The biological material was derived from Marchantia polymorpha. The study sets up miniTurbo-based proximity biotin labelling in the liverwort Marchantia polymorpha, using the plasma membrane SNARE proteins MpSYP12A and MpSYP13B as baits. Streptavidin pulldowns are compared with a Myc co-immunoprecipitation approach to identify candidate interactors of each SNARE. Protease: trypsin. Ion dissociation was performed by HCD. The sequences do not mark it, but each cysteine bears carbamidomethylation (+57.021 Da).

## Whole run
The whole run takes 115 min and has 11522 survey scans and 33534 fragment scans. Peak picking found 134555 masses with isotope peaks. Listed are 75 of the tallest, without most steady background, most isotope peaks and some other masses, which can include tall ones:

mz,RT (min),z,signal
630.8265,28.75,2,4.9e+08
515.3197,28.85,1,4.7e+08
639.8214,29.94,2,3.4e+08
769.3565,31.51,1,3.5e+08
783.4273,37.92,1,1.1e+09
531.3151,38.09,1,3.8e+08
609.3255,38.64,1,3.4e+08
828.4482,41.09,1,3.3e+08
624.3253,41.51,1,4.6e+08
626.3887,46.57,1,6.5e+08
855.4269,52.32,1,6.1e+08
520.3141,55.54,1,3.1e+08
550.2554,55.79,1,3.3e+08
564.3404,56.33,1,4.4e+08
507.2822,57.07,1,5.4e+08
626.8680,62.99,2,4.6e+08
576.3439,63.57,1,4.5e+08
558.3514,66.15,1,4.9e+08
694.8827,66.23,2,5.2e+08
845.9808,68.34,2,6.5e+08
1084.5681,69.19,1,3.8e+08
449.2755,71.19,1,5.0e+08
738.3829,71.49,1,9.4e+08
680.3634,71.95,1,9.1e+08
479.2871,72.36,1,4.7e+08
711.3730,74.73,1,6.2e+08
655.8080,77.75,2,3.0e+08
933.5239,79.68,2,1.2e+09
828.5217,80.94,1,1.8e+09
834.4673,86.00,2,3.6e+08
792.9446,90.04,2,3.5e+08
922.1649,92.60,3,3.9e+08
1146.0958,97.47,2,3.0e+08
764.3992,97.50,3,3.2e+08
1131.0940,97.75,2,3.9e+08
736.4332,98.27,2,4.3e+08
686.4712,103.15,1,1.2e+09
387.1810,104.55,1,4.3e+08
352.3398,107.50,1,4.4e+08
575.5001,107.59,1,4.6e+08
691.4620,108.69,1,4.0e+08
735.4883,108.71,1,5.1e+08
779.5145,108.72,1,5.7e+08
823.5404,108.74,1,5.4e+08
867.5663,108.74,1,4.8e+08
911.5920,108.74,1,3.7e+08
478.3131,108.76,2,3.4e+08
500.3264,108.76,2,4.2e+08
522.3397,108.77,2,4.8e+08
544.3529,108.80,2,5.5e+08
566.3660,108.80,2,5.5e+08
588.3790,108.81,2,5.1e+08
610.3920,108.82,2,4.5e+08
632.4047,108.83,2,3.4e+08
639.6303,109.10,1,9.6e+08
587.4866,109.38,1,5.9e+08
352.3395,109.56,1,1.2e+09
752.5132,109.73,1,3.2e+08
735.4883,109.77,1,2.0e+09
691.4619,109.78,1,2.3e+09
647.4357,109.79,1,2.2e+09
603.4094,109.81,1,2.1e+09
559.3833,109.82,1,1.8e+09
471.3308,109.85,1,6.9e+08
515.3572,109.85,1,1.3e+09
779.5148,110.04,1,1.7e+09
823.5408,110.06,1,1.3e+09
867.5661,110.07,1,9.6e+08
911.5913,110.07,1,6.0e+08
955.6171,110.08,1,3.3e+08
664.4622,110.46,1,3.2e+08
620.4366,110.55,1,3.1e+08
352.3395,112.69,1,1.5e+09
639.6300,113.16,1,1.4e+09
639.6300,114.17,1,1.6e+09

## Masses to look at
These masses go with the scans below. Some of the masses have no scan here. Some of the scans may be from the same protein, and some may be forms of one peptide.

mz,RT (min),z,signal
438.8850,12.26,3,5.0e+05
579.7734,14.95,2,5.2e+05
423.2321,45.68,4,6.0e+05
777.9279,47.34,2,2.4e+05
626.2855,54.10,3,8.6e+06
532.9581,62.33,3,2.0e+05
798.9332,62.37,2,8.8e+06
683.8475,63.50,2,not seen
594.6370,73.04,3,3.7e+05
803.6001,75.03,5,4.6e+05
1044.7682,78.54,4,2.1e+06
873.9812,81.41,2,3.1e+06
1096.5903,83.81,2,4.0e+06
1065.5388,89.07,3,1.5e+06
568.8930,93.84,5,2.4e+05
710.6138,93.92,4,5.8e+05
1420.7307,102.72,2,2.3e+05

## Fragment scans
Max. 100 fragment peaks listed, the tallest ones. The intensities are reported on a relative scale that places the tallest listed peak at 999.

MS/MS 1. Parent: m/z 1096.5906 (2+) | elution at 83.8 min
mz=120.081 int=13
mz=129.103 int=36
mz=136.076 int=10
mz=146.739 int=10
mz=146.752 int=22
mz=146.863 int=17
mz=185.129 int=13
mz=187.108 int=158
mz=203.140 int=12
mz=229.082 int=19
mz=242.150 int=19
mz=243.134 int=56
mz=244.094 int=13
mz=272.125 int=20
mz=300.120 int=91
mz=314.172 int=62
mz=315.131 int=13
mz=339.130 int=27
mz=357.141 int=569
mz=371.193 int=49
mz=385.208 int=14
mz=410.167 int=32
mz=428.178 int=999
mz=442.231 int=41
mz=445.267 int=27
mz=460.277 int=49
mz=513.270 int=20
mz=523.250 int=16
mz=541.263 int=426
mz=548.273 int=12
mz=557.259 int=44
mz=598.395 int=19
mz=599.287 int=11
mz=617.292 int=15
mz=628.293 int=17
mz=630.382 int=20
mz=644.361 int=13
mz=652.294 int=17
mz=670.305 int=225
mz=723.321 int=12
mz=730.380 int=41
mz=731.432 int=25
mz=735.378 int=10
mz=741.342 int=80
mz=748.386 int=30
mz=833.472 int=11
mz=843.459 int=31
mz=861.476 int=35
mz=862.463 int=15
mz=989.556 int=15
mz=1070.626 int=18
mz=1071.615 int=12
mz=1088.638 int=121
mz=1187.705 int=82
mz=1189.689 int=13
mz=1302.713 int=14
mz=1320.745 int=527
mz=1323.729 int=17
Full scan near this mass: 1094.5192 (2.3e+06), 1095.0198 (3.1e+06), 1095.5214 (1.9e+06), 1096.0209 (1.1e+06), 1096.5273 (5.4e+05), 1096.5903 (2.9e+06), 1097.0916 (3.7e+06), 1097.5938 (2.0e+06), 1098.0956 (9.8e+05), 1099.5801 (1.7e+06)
Best match: no confident match

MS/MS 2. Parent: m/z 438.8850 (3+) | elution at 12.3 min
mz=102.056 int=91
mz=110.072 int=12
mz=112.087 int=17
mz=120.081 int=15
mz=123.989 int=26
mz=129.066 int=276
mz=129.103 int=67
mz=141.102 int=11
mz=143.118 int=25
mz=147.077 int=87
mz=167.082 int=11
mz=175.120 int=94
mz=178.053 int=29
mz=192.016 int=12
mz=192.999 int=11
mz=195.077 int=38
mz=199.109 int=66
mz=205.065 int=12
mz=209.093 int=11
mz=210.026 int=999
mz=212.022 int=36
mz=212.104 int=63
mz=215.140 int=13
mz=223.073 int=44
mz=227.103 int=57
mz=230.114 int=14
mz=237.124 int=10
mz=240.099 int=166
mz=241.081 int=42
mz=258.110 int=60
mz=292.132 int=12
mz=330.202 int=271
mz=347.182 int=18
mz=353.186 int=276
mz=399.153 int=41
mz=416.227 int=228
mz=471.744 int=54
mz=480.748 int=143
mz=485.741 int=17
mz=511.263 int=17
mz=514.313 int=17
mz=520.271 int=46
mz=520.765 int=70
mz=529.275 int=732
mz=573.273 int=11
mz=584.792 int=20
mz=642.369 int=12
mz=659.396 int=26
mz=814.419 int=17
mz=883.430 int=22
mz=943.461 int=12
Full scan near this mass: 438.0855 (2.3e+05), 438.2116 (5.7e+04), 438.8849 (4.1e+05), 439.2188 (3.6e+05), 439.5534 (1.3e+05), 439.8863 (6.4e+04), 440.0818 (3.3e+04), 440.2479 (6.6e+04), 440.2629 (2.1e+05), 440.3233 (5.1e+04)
Best match: EQPEGDGATVRR [fairly confident]
Annotated peaks: a1 (102.056), imm(R-NH3) (112.087), GA internal (129.066), y1 (175.120), PE-CO internal (199.109), PE-H2O internal (209.093), PE internal (227.103), a2 (230.114), b2-H2O (240.099), b2-NH3 (241.081), b2 (258.110), y6++ (330.202), y10+++ (353.186), PEGD internal (399.153), y8++ (416.227), y9-H2O++ (471.744), y9++ (480.748), y4-NH3 (514.313), y10-H2O++ (520.271), y10-NH3++ (520.765), y10++ (529.275), y11-NH3++ (584.792), y6-NH3 (642.369), y6 (659.396), y8-NH3 (814.419), y9-NH3 (943.461)

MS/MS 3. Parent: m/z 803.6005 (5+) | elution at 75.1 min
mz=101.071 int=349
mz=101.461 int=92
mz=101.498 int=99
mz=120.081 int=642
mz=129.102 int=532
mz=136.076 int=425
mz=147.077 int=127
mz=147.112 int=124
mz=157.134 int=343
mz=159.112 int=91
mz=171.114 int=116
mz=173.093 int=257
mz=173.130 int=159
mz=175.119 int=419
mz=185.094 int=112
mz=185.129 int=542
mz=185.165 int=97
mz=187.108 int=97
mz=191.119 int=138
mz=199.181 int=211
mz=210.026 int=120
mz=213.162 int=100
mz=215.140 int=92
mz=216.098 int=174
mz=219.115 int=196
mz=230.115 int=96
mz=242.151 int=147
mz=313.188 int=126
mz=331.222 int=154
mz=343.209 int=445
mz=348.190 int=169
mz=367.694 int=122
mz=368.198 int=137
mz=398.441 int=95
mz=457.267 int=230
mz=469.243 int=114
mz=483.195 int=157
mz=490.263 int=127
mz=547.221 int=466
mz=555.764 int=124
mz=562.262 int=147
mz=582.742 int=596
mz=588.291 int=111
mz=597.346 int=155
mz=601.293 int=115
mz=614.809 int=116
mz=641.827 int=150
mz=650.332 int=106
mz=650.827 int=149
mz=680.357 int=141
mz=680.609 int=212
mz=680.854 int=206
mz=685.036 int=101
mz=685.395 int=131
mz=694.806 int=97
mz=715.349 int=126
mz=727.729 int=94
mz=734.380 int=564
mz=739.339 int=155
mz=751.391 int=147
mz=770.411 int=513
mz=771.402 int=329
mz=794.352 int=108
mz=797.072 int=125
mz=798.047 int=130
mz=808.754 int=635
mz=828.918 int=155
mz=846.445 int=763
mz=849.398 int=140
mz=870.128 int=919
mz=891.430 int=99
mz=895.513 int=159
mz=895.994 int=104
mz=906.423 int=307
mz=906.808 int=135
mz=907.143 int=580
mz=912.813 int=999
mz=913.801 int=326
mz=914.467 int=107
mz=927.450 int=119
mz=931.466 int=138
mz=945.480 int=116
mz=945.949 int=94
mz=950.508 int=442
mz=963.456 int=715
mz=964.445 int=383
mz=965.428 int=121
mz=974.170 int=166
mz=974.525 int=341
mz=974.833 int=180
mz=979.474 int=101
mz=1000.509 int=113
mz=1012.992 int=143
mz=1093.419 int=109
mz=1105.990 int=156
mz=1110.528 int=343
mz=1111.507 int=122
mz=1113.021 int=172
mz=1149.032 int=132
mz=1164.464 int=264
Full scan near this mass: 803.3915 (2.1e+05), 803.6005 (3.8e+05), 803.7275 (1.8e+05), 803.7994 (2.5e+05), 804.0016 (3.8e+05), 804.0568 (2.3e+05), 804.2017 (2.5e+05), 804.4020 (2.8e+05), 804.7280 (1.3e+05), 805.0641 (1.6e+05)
Best match: FATQNECNQAIQALDGAEFDGRPLKVNPAGDKPERR as its M+1 isotope [fairly confident]
Annotated peaks: imm(Q) (101.071), imm(F) (120.081), y1 (175.119), a2 (191.119), b2 (219.115), QAI internal (313.188), y2 (331.222), y5++ (343.209), PAGDK internal (469.243), b5 (562.262), y16+++ (597.346), y19+++ (727.729), y21+++ (770.411), y22+++ (808.754), y23+++ (846.445), y24+++ (870.128), y16++ (895.513), y25+++ (912.813), y26+++ (950.508), b10 (1164.464)

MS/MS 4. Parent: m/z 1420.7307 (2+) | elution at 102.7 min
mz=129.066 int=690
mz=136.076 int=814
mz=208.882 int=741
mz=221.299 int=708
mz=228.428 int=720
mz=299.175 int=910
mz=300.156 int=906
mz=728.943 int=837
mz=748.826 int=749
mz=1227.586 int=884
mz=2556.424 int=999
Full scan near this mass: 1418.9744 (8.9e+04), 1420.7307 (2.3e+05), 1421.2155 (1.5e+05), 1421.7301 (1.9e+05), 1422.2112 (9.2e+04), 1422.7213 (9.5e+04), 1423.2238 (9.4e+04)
Best match: QLDPFLLLDHFSVSPPAGFPDHPHR as its M+1 isotope [tentative]
Annotated peaks: y11 (1227.586)

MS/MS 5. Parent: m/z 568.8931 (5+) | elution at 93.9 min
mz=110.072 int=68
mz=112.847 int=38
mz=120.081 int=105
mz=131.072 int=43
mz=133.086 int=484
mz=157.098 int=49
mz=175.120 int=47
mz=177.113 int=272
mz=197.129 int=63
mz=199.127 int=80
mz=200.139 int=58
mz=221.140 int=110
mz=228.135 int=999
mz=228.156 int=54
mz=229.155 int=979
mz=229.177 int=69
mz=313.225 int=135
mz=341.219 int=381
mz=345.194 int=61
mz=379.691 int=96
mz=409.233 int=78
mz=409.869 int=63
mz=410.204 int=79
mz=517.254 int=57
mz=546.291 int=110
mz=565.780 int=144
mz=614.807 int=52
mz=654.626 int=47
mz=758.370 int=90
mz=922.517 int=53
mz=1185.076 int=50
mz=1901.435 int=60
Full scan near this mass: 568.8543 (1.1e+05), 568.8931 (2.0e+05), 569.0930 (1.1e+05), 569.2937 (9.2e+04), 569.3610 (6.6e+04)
Best match: QLDPFLLLDHFSVSPPAGFPDHPHR as its M+1 isotope [fairly confident]
Annotated peaks: imm(H) (110.072), imm(F) (120.081), y1 (175.120), y6++ (379.691), y3 (409.233), y11+++ (409.869), y11+++ isotope (410.204), y9++ (517.254), y4 (546.291), y10++ (565.780), y6 (758.370), y21-NH3++ (1185.076)

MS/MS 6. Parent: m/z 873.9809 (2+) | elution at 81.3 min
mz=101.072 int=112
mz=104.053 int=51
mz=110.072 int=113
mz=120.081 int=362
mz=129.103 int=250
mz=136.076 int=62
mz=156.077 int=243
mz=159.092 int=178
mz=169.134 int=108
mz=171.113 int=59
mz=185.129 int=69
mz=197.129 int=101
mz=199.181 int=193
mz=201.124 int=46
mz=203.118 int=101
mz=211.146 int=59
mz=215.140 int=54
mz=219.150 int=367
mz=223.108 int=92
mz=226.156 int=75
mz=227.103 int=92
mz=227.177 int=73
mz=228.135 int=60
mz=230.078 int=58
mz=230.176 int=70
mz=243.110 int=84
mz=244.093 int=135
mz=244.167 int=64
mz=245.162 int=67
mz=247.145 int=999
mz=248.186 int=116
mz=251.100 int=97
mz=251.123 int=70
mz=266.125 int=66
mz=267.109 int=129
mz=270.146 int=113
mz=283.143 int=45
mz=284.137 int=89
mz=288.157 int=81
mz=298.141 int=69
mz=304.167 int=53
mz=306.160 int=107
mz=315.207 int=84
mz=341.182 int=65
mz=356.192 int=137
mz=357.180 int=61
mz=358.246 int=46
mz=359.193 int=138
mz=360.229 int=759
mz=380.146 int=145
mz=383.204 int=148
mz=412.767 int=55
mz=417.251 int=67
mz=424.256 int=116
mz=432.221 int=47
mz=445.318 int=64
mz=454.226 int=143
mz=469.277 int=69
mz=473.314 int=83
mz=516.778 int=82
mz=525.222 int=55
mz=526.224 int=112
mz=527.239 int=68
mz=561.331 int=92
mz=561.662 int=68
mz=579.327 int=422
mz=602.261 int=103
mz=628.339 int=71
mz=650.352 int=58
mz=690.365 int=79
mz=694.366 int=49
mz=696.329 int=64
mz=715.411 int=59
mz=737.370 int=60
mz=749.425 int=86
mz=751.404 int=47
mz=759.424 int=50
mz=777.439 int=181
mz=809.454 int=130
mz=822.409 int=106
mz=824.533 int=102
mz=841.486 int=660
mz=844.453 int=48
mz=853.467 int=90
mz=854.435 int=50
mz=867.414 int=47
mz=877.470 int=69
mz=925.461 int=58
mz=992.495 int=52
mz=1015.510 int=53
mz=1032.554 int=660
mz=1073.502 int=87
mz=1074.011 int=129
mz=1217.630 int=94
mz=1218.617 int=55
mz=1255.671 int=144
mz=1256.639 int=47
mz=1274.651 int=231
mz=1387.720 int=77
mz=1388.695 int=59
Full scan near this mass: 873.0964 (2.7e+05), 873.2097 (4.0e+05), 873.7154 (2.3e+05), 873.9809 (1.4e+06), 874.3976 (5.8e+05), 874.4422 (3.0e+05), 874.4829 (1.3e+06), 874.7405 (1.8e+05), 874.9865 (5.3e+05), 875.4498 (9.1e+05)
Best match: FVLIGGQPLNEPVVQH [confident]
Annotated peaks: imm(Q) (101.072), imm(H) (110.072), imm(F) (120.081), y1 (156.077), PV-CO internal (169.134), IG internal (171.113), PV internal (197.129), LI-CO internal (199.181), PL internal (211.146), a2 (219.150), EP internal (227.103), LI internal (227.177), LN internal (228.135), GGQ internal (243.110), NE internal (244.093), b2 (247.145), y2-H2O (266.125), y2-NH3 (267.109), y2 (284.137), IGGQ internal (356.192), LNE internal (357.180), b3 (360.229), y3 (383.204), PVVQ internal (424.256), a4 (445.318), b4 (473.314), y9++ (516.778), y5 (579.327), PLNEPV internal (650.352), y6-H2O (690.365), y13++ (694.366), b7 (715.411), y7 (822.409), y9 (1032.554), y11 (1217.630), y12-H2O (1256.639), y12 (1274.651)

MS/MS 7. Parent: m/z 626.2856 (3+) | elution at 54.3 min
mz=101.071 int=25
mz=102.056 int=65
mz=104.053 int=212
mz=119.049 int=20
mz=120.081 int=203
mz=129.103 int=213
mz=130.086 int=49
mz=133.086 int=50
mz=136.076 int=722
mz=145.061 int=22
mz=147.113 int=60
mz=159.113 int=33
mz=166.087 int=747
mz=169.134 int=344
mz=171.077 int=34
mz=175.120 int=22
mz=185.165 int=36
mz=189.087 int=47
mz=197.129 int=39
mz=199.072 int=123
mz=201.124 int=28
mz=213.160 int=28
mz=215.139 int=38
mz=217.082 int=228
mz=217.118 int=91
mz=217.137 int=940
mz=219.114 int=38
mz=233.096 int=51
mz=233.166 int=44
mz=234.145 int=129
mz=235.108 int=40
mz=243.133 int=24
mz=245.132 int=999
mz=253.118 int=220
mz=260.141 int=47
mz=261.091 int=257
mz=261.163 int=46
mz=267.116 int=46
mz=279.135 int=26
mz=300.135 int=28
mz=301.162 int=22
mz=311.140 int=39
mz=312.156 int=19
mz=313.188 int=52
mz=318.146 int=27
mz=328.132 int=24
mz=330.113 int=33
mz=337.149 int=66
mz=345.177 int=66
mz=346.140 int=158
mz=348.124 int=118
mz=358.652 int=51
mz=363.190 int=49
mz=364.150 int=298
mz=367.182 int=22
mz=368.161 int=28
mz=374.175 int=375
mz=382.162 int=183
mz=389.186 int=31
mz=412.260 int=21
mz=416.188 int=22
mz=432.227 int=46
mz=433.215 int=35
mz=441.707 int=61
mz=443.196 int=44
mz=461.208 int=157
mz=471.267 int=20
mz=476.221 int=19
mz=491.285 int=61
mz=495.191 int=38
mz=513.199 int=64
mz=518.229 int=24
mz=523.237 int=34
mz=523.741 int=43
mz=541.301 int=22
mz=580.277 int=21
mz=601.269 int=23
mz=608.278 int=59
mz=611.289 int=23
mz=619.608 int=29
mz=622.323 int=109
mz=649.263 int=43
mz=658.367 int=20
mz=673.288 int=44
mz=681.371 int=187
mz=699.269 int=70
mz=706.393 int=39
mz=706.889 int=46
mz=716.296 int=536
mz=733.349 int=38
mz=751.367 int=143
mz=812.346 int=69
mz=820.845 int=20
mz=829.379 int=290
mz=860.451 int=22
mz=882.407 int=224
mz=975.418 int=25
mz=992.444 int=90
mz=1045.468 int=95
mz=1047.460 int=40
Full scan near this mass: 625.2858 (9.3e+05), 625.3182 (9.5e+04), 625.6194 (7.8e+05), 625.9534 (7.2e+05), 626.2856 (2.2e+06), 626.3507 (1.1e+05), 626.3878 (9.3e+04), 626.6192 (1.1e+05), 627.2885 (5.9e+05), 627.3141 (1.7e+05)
Best match: unassigned

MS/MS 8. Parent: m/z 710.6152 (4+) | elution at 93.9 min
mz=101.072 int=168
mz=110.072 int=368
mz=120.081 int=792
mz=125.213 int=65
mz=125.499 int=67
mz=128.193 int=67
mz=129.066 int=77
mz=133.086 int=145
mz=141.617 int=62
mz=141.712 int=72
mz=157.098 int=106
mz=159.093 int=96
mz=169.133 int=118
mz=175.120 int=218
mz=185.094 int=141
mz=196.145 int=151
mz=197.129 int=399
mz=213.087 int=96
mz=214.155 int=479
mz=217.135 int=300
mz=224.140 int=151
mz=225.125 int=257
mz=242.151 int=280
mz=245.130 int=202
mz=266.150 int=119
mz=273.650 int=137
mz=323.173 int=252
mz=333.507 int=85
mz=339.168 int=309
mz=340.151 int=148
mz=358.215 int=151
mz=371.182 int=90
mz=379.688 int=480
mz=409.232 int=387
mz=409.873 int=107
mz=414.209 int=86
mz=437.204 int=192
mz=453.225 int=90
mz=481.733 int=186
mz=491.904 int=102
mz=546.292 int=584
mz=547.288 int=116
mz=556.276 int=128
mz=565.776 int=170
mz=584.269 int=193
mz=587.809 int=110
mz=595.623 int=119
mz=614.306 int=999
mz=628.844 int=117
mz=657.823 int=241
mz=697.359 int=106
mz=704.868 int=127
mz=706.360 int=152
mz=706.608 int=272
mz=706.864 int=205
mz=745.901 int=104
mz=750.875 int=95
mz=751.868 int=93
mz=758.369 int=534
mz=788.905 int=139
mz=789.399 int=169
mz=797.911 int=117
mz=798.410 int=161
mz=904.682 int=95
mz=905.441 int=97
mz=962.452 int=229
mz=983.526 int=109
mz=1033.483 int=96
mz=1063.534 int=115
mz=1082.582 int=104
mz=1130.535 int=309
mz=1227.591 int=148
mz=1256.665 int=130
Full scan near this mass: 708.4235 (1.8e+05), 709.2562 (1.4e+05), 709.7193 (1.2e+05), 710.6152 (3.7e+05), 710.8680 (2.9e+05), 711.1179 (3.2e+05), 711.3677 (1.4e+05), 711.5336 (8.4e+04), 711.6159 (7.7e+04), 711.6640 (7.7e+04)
Best match: QLDPFLLLDHFSVSPPAGFPDHPHR [confident]
Annotated peaks: a1 (101.072), imm(H) (110.072), imm(F) (120.081), AG internal (129.066), SP-CO internal (157.098), y1 (175.120), SP internal (185.094), DP internal (213.087), a2 (214.155), PF-CO internal (217.135), b2-H2O (224.140), b2-NH3 (225.125), b2 (242.151), PF internal (245.130), PPA internal (266.150), y4++ (273.650), PPAG internal (323.173), b3-H2O (339.168), b3-NH3 (340.151), PFL internal (358.215), y6-NH3++ (371.182), y6++ (379.688), y3 (409.232), y11+++ (409.873), b4-NH3 (437.204), y7++ (453.225), y8++ (481.733), y4 (546.292), y10++ (565.776), b5-NH3 (584.269), b10-H2O++ (587.809), y16+++ (595.623), y11++ (614.306), y12++ (657.823), b6-NH3 (697.359), b12-H2O++ (704.868), parent-NH3++++ (706.360), parent-NH3++++ isotope (706.608), parent-NH3++++ 2nd isotope (706.864), y14++ (750.875), y6 (758.369), b14-H2O++ (797.911), b14-NH3++ (798.410), y7 (905.441), y8 (962.452), y9 (1033.483), y19++ (1063.534), y10 (1130.535), y11 (1227.591)

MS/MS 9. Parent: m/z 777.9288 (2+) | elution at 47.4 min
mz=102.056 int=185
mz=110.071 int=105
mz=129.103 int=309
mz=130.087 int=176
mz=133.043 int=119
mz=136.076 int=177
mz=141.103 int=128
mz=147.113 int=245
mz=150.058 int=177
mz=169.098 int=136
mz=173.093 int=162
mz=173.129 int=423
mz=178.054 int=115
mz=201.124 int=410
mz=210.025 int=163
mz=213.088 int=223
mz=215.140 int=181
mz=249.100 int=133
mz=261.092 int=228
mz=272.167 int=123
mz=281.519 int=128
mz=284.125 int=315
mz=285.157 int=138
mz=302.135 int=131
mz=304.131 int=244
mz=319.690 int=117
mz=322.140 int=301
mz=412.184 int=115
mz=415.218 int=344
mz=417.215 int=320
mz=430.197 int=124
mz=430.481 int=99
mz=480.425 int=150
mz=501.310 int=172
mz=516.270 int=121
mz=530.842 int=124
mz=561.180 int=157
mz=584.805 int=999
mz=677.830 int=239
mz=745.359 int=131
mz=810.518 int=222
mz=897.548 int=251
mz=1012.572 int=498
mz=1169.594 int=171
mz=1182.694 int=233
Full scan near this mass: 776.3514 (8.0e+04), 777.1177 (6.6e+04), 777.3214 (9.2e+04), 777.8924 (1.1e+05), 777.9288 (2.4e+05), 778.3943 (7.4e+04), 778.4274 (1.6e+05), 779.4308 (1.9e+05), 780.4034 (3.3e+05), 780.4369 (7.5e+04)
Best match: ATEAGIDSPVLTKPR [confident]
Annotated peaks: imm(E) (102.056), b2 (173.093), y2 (272.167), b3-H2O (284.125), b3 (302.135), b5-H2O (412.184), b5 (430.197), y4 (501.310), y7 (810.518), y8 (897.548), y9 (1012.572), y11 (1182.694)

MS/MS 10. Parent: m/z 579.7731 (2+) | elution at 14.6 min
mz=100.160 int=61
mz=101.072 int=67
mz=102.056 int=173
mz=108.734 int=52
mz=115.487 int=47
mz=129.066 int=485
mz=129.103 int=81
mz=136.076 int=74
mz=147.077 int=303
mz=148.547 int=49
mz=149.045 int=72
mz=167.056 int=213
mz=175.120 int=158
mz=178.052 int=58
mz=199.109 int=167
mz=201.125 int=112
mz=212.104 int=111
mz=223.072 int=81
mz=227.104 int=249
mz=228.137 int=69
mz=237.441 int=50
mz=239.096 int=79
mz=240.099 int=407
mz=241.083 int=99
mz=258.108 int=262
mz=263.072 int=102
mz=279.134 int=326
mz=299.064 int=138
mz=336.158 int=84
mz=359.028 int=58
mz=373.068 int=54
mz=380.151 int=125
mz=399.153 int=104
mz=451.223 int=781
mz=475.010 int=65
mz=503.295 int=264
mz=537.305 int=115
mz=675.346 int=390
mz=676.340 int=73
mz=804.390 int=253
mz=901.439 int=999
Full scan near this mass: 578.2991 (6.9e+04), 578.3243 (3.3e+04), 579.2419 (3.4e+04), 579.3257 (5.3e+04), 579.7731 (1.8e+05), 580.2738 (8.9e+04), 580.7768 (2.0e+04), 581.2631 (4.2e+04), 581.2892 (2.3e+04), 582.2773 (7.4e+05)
Relative to scan 2, the neutral mass is about 156.10 Da lighter. Recurring here: scan 2's b2 and y1. Shifted by that mass, divided by the ion's charge: scan 2's y6 to 503.295 (y5 here), y10++ to 451.223 (y9++ here).
Best match: EQPEGDGATVR [confident]
Annotated peaks: imm(Q) (101.072), a1 (102.056), GA internal (129.066), y1 (175.120), PE-CO internal (199.109), TV internal (201.125), PE internal (227.104), b2-H2O (240.099), b2-NH3 (241.083), b2 (258.108), PEGD internal (399.153), y9++ (451.223), y5 (503.295), y7 (675.346), y8 (804.390), y9 (901.439)

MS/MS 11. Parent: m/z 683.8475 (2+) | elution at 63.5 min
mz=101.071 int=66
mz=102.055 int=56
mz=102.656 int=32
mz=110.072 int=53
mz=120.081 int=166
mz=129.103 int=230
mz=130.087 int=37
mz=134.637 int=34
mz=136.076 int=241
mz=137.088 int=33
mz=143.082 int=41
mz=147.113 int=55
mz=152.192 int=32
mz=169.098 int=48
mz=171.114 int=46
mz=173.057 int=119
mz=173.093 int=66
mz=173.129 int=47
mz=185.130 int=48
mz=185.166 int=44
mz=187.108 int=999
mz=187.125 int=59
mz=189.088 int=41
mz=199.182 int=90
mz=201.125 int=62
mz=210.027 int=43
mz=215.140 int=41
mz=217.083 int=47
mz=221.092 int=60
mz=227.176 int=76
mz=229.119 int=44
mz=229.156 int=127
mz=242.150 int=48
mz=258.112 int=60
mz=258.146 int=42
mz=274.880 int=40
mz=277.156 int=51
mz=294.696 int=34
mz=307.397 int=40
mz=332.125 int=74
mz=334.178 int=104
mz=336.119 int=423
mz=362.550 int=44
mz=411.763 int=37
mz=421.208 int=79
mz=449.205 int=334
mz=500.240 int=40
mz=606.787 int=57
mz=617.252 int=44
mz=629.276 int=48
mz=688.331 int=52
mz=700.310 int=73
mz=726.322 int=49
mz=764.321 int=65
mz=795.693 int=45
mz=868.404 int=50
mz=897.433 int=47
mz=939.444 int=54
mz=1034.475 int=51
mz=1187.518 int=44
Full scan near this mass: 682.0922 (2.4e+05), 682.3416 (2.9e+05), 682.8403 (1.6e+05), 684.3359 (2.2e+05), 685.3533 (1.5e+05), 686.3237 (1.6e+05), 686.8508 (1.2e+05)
Best match: AADLEEAPAAVAAPA [confident]
Annotated peaks: imm(E) (102.055), b2 (143.082), y2-H2O (169.098), y2 (187.108), AAV internal (242.150), b3 (258.112), y3 (258.146), b5 (500.240), b6 (629.276), b7 (700.310), b9 (868.404), b10 (939.444)

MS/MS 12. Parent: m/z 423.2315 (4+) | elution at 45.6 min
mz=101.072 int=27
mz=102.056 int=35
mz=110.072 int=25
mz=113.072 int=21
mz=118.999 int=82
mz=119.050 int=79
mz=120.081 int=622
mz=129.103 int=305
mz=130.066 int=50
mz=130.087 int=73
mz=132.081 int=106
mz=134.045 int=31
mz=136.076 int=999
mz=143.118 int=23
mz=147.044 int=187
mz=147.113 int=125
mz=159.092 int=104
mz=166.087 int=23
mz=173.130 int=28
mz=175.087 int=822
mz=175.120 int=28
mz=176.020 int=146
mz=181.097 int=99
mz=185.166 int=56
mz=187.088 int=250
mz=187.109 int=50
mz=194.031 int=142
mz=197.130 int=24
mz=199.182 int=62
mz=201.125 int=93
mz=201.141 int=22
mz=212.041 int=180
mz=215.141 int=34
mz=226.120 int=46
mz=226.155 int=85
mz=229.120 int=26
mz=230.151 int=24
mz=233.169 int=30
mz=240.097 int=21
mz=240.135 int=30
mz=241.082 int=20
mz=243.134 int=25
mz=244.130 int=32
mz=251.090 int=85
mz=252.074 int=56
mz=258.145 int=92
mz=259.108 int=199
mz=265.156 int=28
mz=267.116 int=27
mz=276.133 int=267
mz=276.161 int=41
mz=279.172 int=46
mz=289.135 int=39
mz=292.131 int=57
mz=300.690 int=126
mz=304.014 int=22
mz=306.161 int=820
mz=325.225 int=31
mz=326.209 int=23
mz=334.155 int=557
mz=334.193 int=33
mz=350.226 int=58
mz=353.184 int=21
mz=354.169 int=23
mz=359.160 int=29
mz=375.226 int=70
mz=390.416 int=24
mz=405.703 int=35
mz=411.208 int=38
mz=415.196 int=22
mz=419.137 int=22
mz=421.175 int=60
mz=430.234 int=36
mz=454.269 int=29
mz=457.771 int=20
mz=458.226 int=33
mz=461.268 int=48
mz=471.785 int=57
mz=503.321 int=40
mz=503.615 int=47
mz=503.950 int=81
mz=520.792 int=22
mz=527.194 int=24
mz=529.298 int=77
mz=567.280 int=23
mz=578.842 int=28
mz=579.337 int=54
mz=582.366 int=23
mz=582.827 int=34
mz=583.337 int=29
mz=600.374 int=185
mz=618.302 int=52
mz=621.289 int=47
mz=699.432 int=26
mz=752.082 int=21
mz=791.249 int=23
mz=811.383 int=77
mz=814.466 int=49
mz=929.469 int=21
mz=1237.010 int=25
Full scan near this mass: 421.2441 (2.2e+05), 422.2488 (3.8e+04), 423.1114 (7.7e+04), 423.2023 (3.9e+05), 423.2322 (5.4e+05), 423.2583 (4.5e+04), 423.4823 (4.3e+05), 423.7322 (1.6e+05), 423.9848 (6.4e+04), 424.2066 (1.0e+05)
Best match: YQELVDKDVPKVEK [confident]
Annotated peaks: imm(Q) (101.072), imm(E) (102.056), y1-H2O (129.103), y2-NH3++ (130.066), y1-NH3 (130.087), imm(Y) (136.076), y1 (147.113), y2-H2O (258.145), b2 (292.131), y5++ (300.690), VPK internal (325.225), y6++ (350.226), DKD internal (359.160), y3 (375.226), b3 (421.175), PKVE internal (454.269), VDKD internal (458.226), y8++ (471.785), y4 (503.321), y9-NH3++ (520.792), y9++ (529.298), y10++ (578.842), y5-H2O (582.366), y5-NH3 (583.337), y5 (600.374), y6 (699.432), y7 (814.466)

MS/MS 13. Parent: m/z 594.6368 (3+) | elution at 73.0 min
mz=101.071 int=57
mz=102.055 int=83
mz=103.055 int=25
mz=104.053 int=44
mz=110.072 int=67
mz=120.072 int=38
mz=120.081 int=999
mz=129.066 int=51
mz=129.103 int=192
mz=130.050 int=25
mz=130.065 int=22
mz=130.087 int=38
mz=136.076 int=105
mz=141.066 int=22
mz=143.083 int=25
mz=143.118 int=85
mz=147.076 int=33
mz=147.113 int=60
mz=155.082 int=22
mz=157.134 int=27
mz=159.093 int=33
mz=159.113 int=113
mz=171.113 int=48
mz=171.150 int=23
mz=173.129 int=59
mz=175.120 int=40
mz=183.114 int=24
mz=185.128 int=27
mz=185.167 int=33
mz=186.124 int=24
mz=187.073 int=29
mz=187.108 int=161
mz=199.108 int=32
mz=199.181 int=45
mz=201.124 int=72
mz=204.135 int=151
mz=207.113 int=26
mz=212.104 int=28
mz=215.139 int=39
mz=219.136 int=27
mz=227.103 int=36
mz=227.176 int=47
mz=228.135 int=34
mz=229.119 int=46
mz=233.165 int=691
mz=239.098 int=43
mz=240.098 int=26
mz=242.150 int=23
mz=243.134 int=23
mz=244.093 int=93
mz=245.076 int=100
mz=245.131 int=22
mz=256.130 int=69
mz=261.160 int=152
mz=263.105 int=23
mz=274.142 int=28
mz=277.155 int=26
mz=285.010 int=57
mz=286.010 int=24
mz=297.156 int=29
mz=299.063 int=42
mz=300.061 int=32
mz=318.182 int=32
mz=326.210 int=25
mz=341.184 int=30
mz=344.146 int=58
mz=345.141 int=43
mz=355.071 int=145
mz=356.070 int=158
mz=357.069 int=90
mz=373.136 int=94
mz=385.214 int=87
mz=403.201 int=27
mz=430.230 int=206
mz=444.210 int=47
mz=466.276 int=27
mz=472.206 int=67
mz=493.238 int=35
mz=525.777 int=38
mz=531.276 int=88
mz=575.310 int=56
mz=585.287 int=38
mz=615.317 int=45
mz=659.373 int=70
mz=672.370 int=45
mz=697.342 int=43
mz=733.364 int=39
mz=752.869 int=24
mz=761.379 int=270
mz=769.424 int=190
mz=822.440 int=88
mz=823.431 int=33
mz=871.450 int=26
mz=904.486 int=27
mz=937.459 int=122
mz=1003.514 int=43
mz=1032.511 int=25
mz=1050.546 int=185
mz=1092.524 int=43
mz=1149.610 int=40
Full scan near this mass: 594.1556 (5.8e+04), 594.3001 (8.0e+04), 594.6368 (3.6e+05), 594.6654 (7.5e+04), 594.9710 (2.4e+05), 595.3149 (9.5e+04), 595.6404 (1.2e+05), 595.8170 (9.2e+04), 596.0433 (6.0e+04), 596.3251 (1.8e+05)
Best match: FLGADEVLDYKTPEGK [confident]
Annotated peaks: GA-CO internal (101.071), imm(E) (102.055), imm(F) (120.081), GA internal (129.066), y1-H2O (129.103), y1-NH3 (130.087), imm(Y) (136.076), LG-CO internal (143.118), y1 (147.113), LG internal (171.113), y2-H2O (186.124), AD internal (187.073), y2-NH3 (187.108), TP internal (199.108), EV-CO internal (201.124), y2 (204.135), PE internal (227.103), EV internal (229.119), a2 (233.165), LGA internal (242.150), GAD internal (244.093), DE internal (245.076), b2 (261.160), b3 (318.182), DEV internal (344.146), GADE internal (373.136), y4 (430.230), y9++ (525.777), y5 (531.276), y10++ (575.310), y6 (659.373), y12++ (697.342), y14-NH3++ (752.869), y14++ (761.379), y7 (822.440), y8 (937.459), y9 (1050.546), y10 (1149.610)

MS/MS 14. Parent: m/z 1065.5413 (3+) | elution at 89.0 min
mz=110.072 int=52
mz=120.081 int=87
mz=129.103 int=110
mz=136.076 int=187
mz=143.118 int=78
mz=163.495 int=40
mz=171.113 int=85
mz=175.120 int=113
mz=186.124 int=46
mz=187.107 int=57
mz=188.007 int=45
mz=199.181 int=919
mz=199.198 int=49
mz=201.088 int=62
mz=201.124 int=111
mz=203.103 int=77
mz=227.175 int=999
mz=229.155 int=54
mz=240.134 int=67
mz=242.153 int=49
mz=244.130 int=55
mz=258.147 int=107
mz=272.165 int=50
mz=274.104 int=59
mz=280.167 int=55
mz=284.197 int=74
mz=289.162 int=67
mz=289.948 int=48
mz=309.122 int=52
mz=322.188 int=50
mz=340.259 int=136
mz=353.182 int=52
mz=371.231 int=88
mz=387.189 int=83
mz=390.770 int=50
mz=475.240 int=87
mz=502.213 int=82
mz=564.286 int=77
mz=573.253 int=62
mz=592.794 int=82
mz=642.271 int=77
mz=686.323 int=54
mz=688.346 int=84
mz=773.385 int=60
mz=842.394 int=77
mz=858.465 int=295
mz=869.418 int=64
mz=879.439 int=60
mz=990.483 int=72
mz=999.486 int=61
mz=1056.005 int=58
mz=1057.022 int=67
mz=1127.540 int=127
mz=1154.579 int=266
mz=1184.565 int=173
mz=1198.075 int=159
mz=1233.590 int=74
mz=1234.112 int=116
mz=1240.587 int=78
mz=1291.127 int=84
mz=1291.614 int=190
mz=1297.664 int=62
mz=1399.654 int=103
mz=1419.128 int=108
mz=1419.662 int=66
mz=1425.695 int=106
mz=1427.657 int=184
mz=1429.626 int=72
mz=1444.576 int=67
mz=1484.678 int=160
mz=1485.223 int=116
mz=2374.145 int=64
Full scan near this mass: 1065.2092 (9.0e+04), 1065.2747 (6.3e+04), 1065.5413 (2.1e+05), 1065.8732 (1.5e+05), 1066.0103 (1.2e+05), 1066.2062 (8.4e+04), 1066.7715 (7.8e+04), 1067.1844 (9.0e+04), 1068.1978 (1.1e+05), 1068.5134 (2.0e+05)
Best match: LIIGSEDASPVDSFHTVQLGPGDGLNVWNR as its M+1 isotope [confident]
Annotated peaks: imm(H) (110.072), imm(F) (120.081), IG-CO internal (143.118), IG internal (171.113), y1 (175.120), a2 (199.181), TV internal (201.124), b2 (227.175), GSE internal (274.104), IIG internal (284.197), y2 (289.162), b3 (340.259), IIGS internal (371.231), IGSE internal (387.189), y3 (475.240), y10++ (564.286), y11++ (592.794), y5 (688.346), y7 (858.465), y18-NH3++ (990.483), y10 (1127.540), y21++ (1154.579), y11 (1184.565), y22++ (1198.075), y23++ (1233.590), y24++ (1291.127), y12 (1297.664), y13 (1425.695), y27++ (1427.657)

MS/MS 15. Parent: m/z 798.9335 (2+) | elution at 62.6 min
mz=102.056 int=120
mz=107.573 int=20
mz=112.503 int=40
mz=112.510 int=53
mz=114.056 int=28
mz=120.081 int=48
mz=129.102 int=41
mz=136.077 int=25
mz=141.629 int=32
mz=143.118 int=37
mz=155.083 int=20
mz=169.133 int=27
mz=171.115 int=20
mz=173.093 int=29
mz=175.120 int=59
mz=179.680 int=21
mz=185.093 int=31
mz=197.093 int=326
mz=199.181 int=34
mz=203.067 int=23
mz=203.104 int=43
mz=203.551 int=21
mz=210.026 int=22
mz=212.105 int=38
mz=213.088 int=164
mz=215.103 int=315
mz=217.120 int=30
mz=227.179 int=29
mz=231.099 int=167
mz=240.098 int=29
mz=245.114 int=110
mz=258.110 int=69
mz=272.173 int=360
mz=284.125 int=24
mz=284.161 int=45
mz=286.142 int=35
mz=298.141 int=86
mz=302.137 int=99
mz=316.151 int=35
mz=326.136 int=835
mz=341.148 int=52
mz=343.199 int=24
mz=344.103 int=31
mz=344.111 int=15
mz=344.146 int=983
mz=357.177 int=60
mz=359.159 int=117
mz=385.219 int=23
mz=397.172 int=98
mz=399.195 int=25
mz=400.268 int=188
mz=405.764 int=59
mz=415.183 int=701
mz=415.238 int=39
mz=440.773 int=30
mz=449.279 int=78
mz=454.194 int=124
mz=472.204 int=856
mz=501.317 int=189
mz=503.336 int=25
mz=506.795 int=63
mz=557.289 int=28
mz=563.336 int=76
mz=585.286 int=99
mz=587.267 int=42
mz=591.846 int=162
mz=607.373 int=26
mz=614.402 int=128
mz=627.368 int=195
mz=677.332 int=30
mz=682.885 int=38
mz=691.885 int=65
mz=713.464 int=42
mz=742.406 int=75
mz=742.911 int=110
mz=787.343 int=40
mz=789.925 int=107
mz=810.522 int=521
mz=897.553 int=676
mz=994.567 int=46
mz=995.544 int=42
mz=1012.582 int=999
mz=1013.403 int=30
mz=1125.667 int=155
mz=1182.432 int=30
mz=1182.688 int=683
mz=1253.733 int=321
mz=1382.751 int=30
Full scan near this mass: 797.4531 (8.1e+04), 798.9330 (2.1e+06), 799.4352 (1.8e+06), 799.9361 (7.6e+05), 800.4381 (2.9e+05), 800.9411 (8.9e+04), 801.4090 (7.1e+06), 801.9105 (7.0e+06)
Against scan 9, the neutral mass is about 42.01 Da heavier. The peaks in common include scan 9's y2, y4, y7, y8, y9 and y11. Shifted by that mass: that scan's b2 to 215.103, b3 to 344.146, b5 to 472.204.
Best match: (ac)-ATEAGIDSPVLTKPR [confident]
Annotated peaks: imm(E) (102.056), b1 (114.056), GI-CO internal (143.118), GI internal (171.115), y1 (175.120), SP internal (185.093), b2-H2O (197.093), DS internal (203.067), TE-CO internal (203.104), TE-H2O internal (213.088), b2 (215.103), TE internal (231.099), EAG-H2O internal (240.098), EAG internal (258.110), y2 (272.173), TEA-H2O internal (284.125), SPV internal (284.161), GID internal (286.142), TEA internal (302.137), a3 (316.151), b3-H2O (326.136), b3 (344.146), AGID internal (357.177), TEAG internal (359.159), b4-H2O (397.172), y3 (400.268), y7++ (405.764), b4 (415.183), y8++ (449.279), b5-H2O (454.194), b5 (472.204), y4 (501.317), y9++ (506.795), y10++ (563.336), b6 (585.286), y11++ (591.846), y5 (614.402), y12++ (627.368), y13-H2O++ (682.885), y13++ (691.885), y6 (713.464), y14++ (742.406), y14++ isotope (742.911), b8 (787.343), parent-H2O++ (789.925), y7 (810.522), y8 (897.553), y9-H2O (994.567), y9 (1012.582), y10 (1125.667), y11 (1182.688), y12 (1253.733)

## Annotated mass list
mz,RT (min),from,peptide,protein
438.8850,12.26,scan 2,EQPEGDGATVRR,Pirin-like protein (A0AAF6BK55)
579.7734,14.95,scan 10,EQPEGDGATVR,Pirin-like protein (A0AAF6BK55)
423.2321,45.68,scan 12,YQELVDKDVPKVEK,Pirin-like protein (A0AAF6BK55)
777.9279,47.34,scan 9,ATEAGIDSPVLTKPR,Pirin-like protein (A0AAF6BK55)
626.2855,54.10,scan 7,unknown,-
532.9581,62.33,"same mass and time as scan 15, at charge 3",(ac)-ATEAGIDSPVLTKPR,Pirin-like protein (A0AAF6BK55)
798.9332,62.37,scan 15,(ac)-ATEAGIDSPVLTKPR,Pirin-like protein (A0AAF6BK55)
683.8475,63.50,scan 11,AADLEEAPAAVAAPA,RRM domain-containing protein (A0AAF6B4H0)
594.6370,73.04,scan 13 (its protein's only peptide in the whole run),FLGADEVLDYKTPEGK,Enoyl reductase (ER) domain-containing protein (A0A176VGW6) (rests on one peptide)
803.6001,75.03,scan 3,FATQNECNQAIQALDGAEFDGRPLKVNPAGDKPERR as its M+1 isotope,RRM domain-containing protein (A0AAF6B4H0)
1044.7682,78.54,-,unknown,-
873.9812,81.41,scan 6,FVLIGGQPLNEPVVQH,Pirin-like protein (A0AAF6BK55)
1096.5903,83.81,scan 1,unknown,-
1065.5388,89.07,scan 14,LIIGSEDASPVDSFHTVQLGPGDGLNVWNR as its M+1 isotope,Pirin-like protein (A0AAF6BK55)
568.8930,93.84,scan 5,QLDPFLLLDHFSVSPPAGFPDHPHR as its M+1 isotope,Pirin-like protein (A0AAF6BK55)
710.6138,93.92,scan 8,QLDPFLLLDHFSVSPPAGFPDHPHR,Pirin-like protein (A0AAF6BK55)
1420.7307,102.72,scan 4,QLDPFLLLDHFSVSPPAGFPDHPHR as its M+1 isotope (only a guess),"Pirin-like protein (A0AAF6BK55), if the peptide is right"

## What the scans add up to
- Scans 2, 5, 6, 8, 9, 10, 12, 14 and 15: 7 peptides of Pirin-like protein (Mp_5g19670, A0AAF6BK55). These scans cover residues 77-91, 101-112, 121-145, 216-229, 286-315 and 322-337 of its 375 residues. Scan 4 may belong here too.
- Scans 3 and 11: 2 peptides of RRM domain-containing protein (Mp_3g24820, A0AAF6B4H0). These scans cover residues 69-83 and 245-280 of its 285 residues.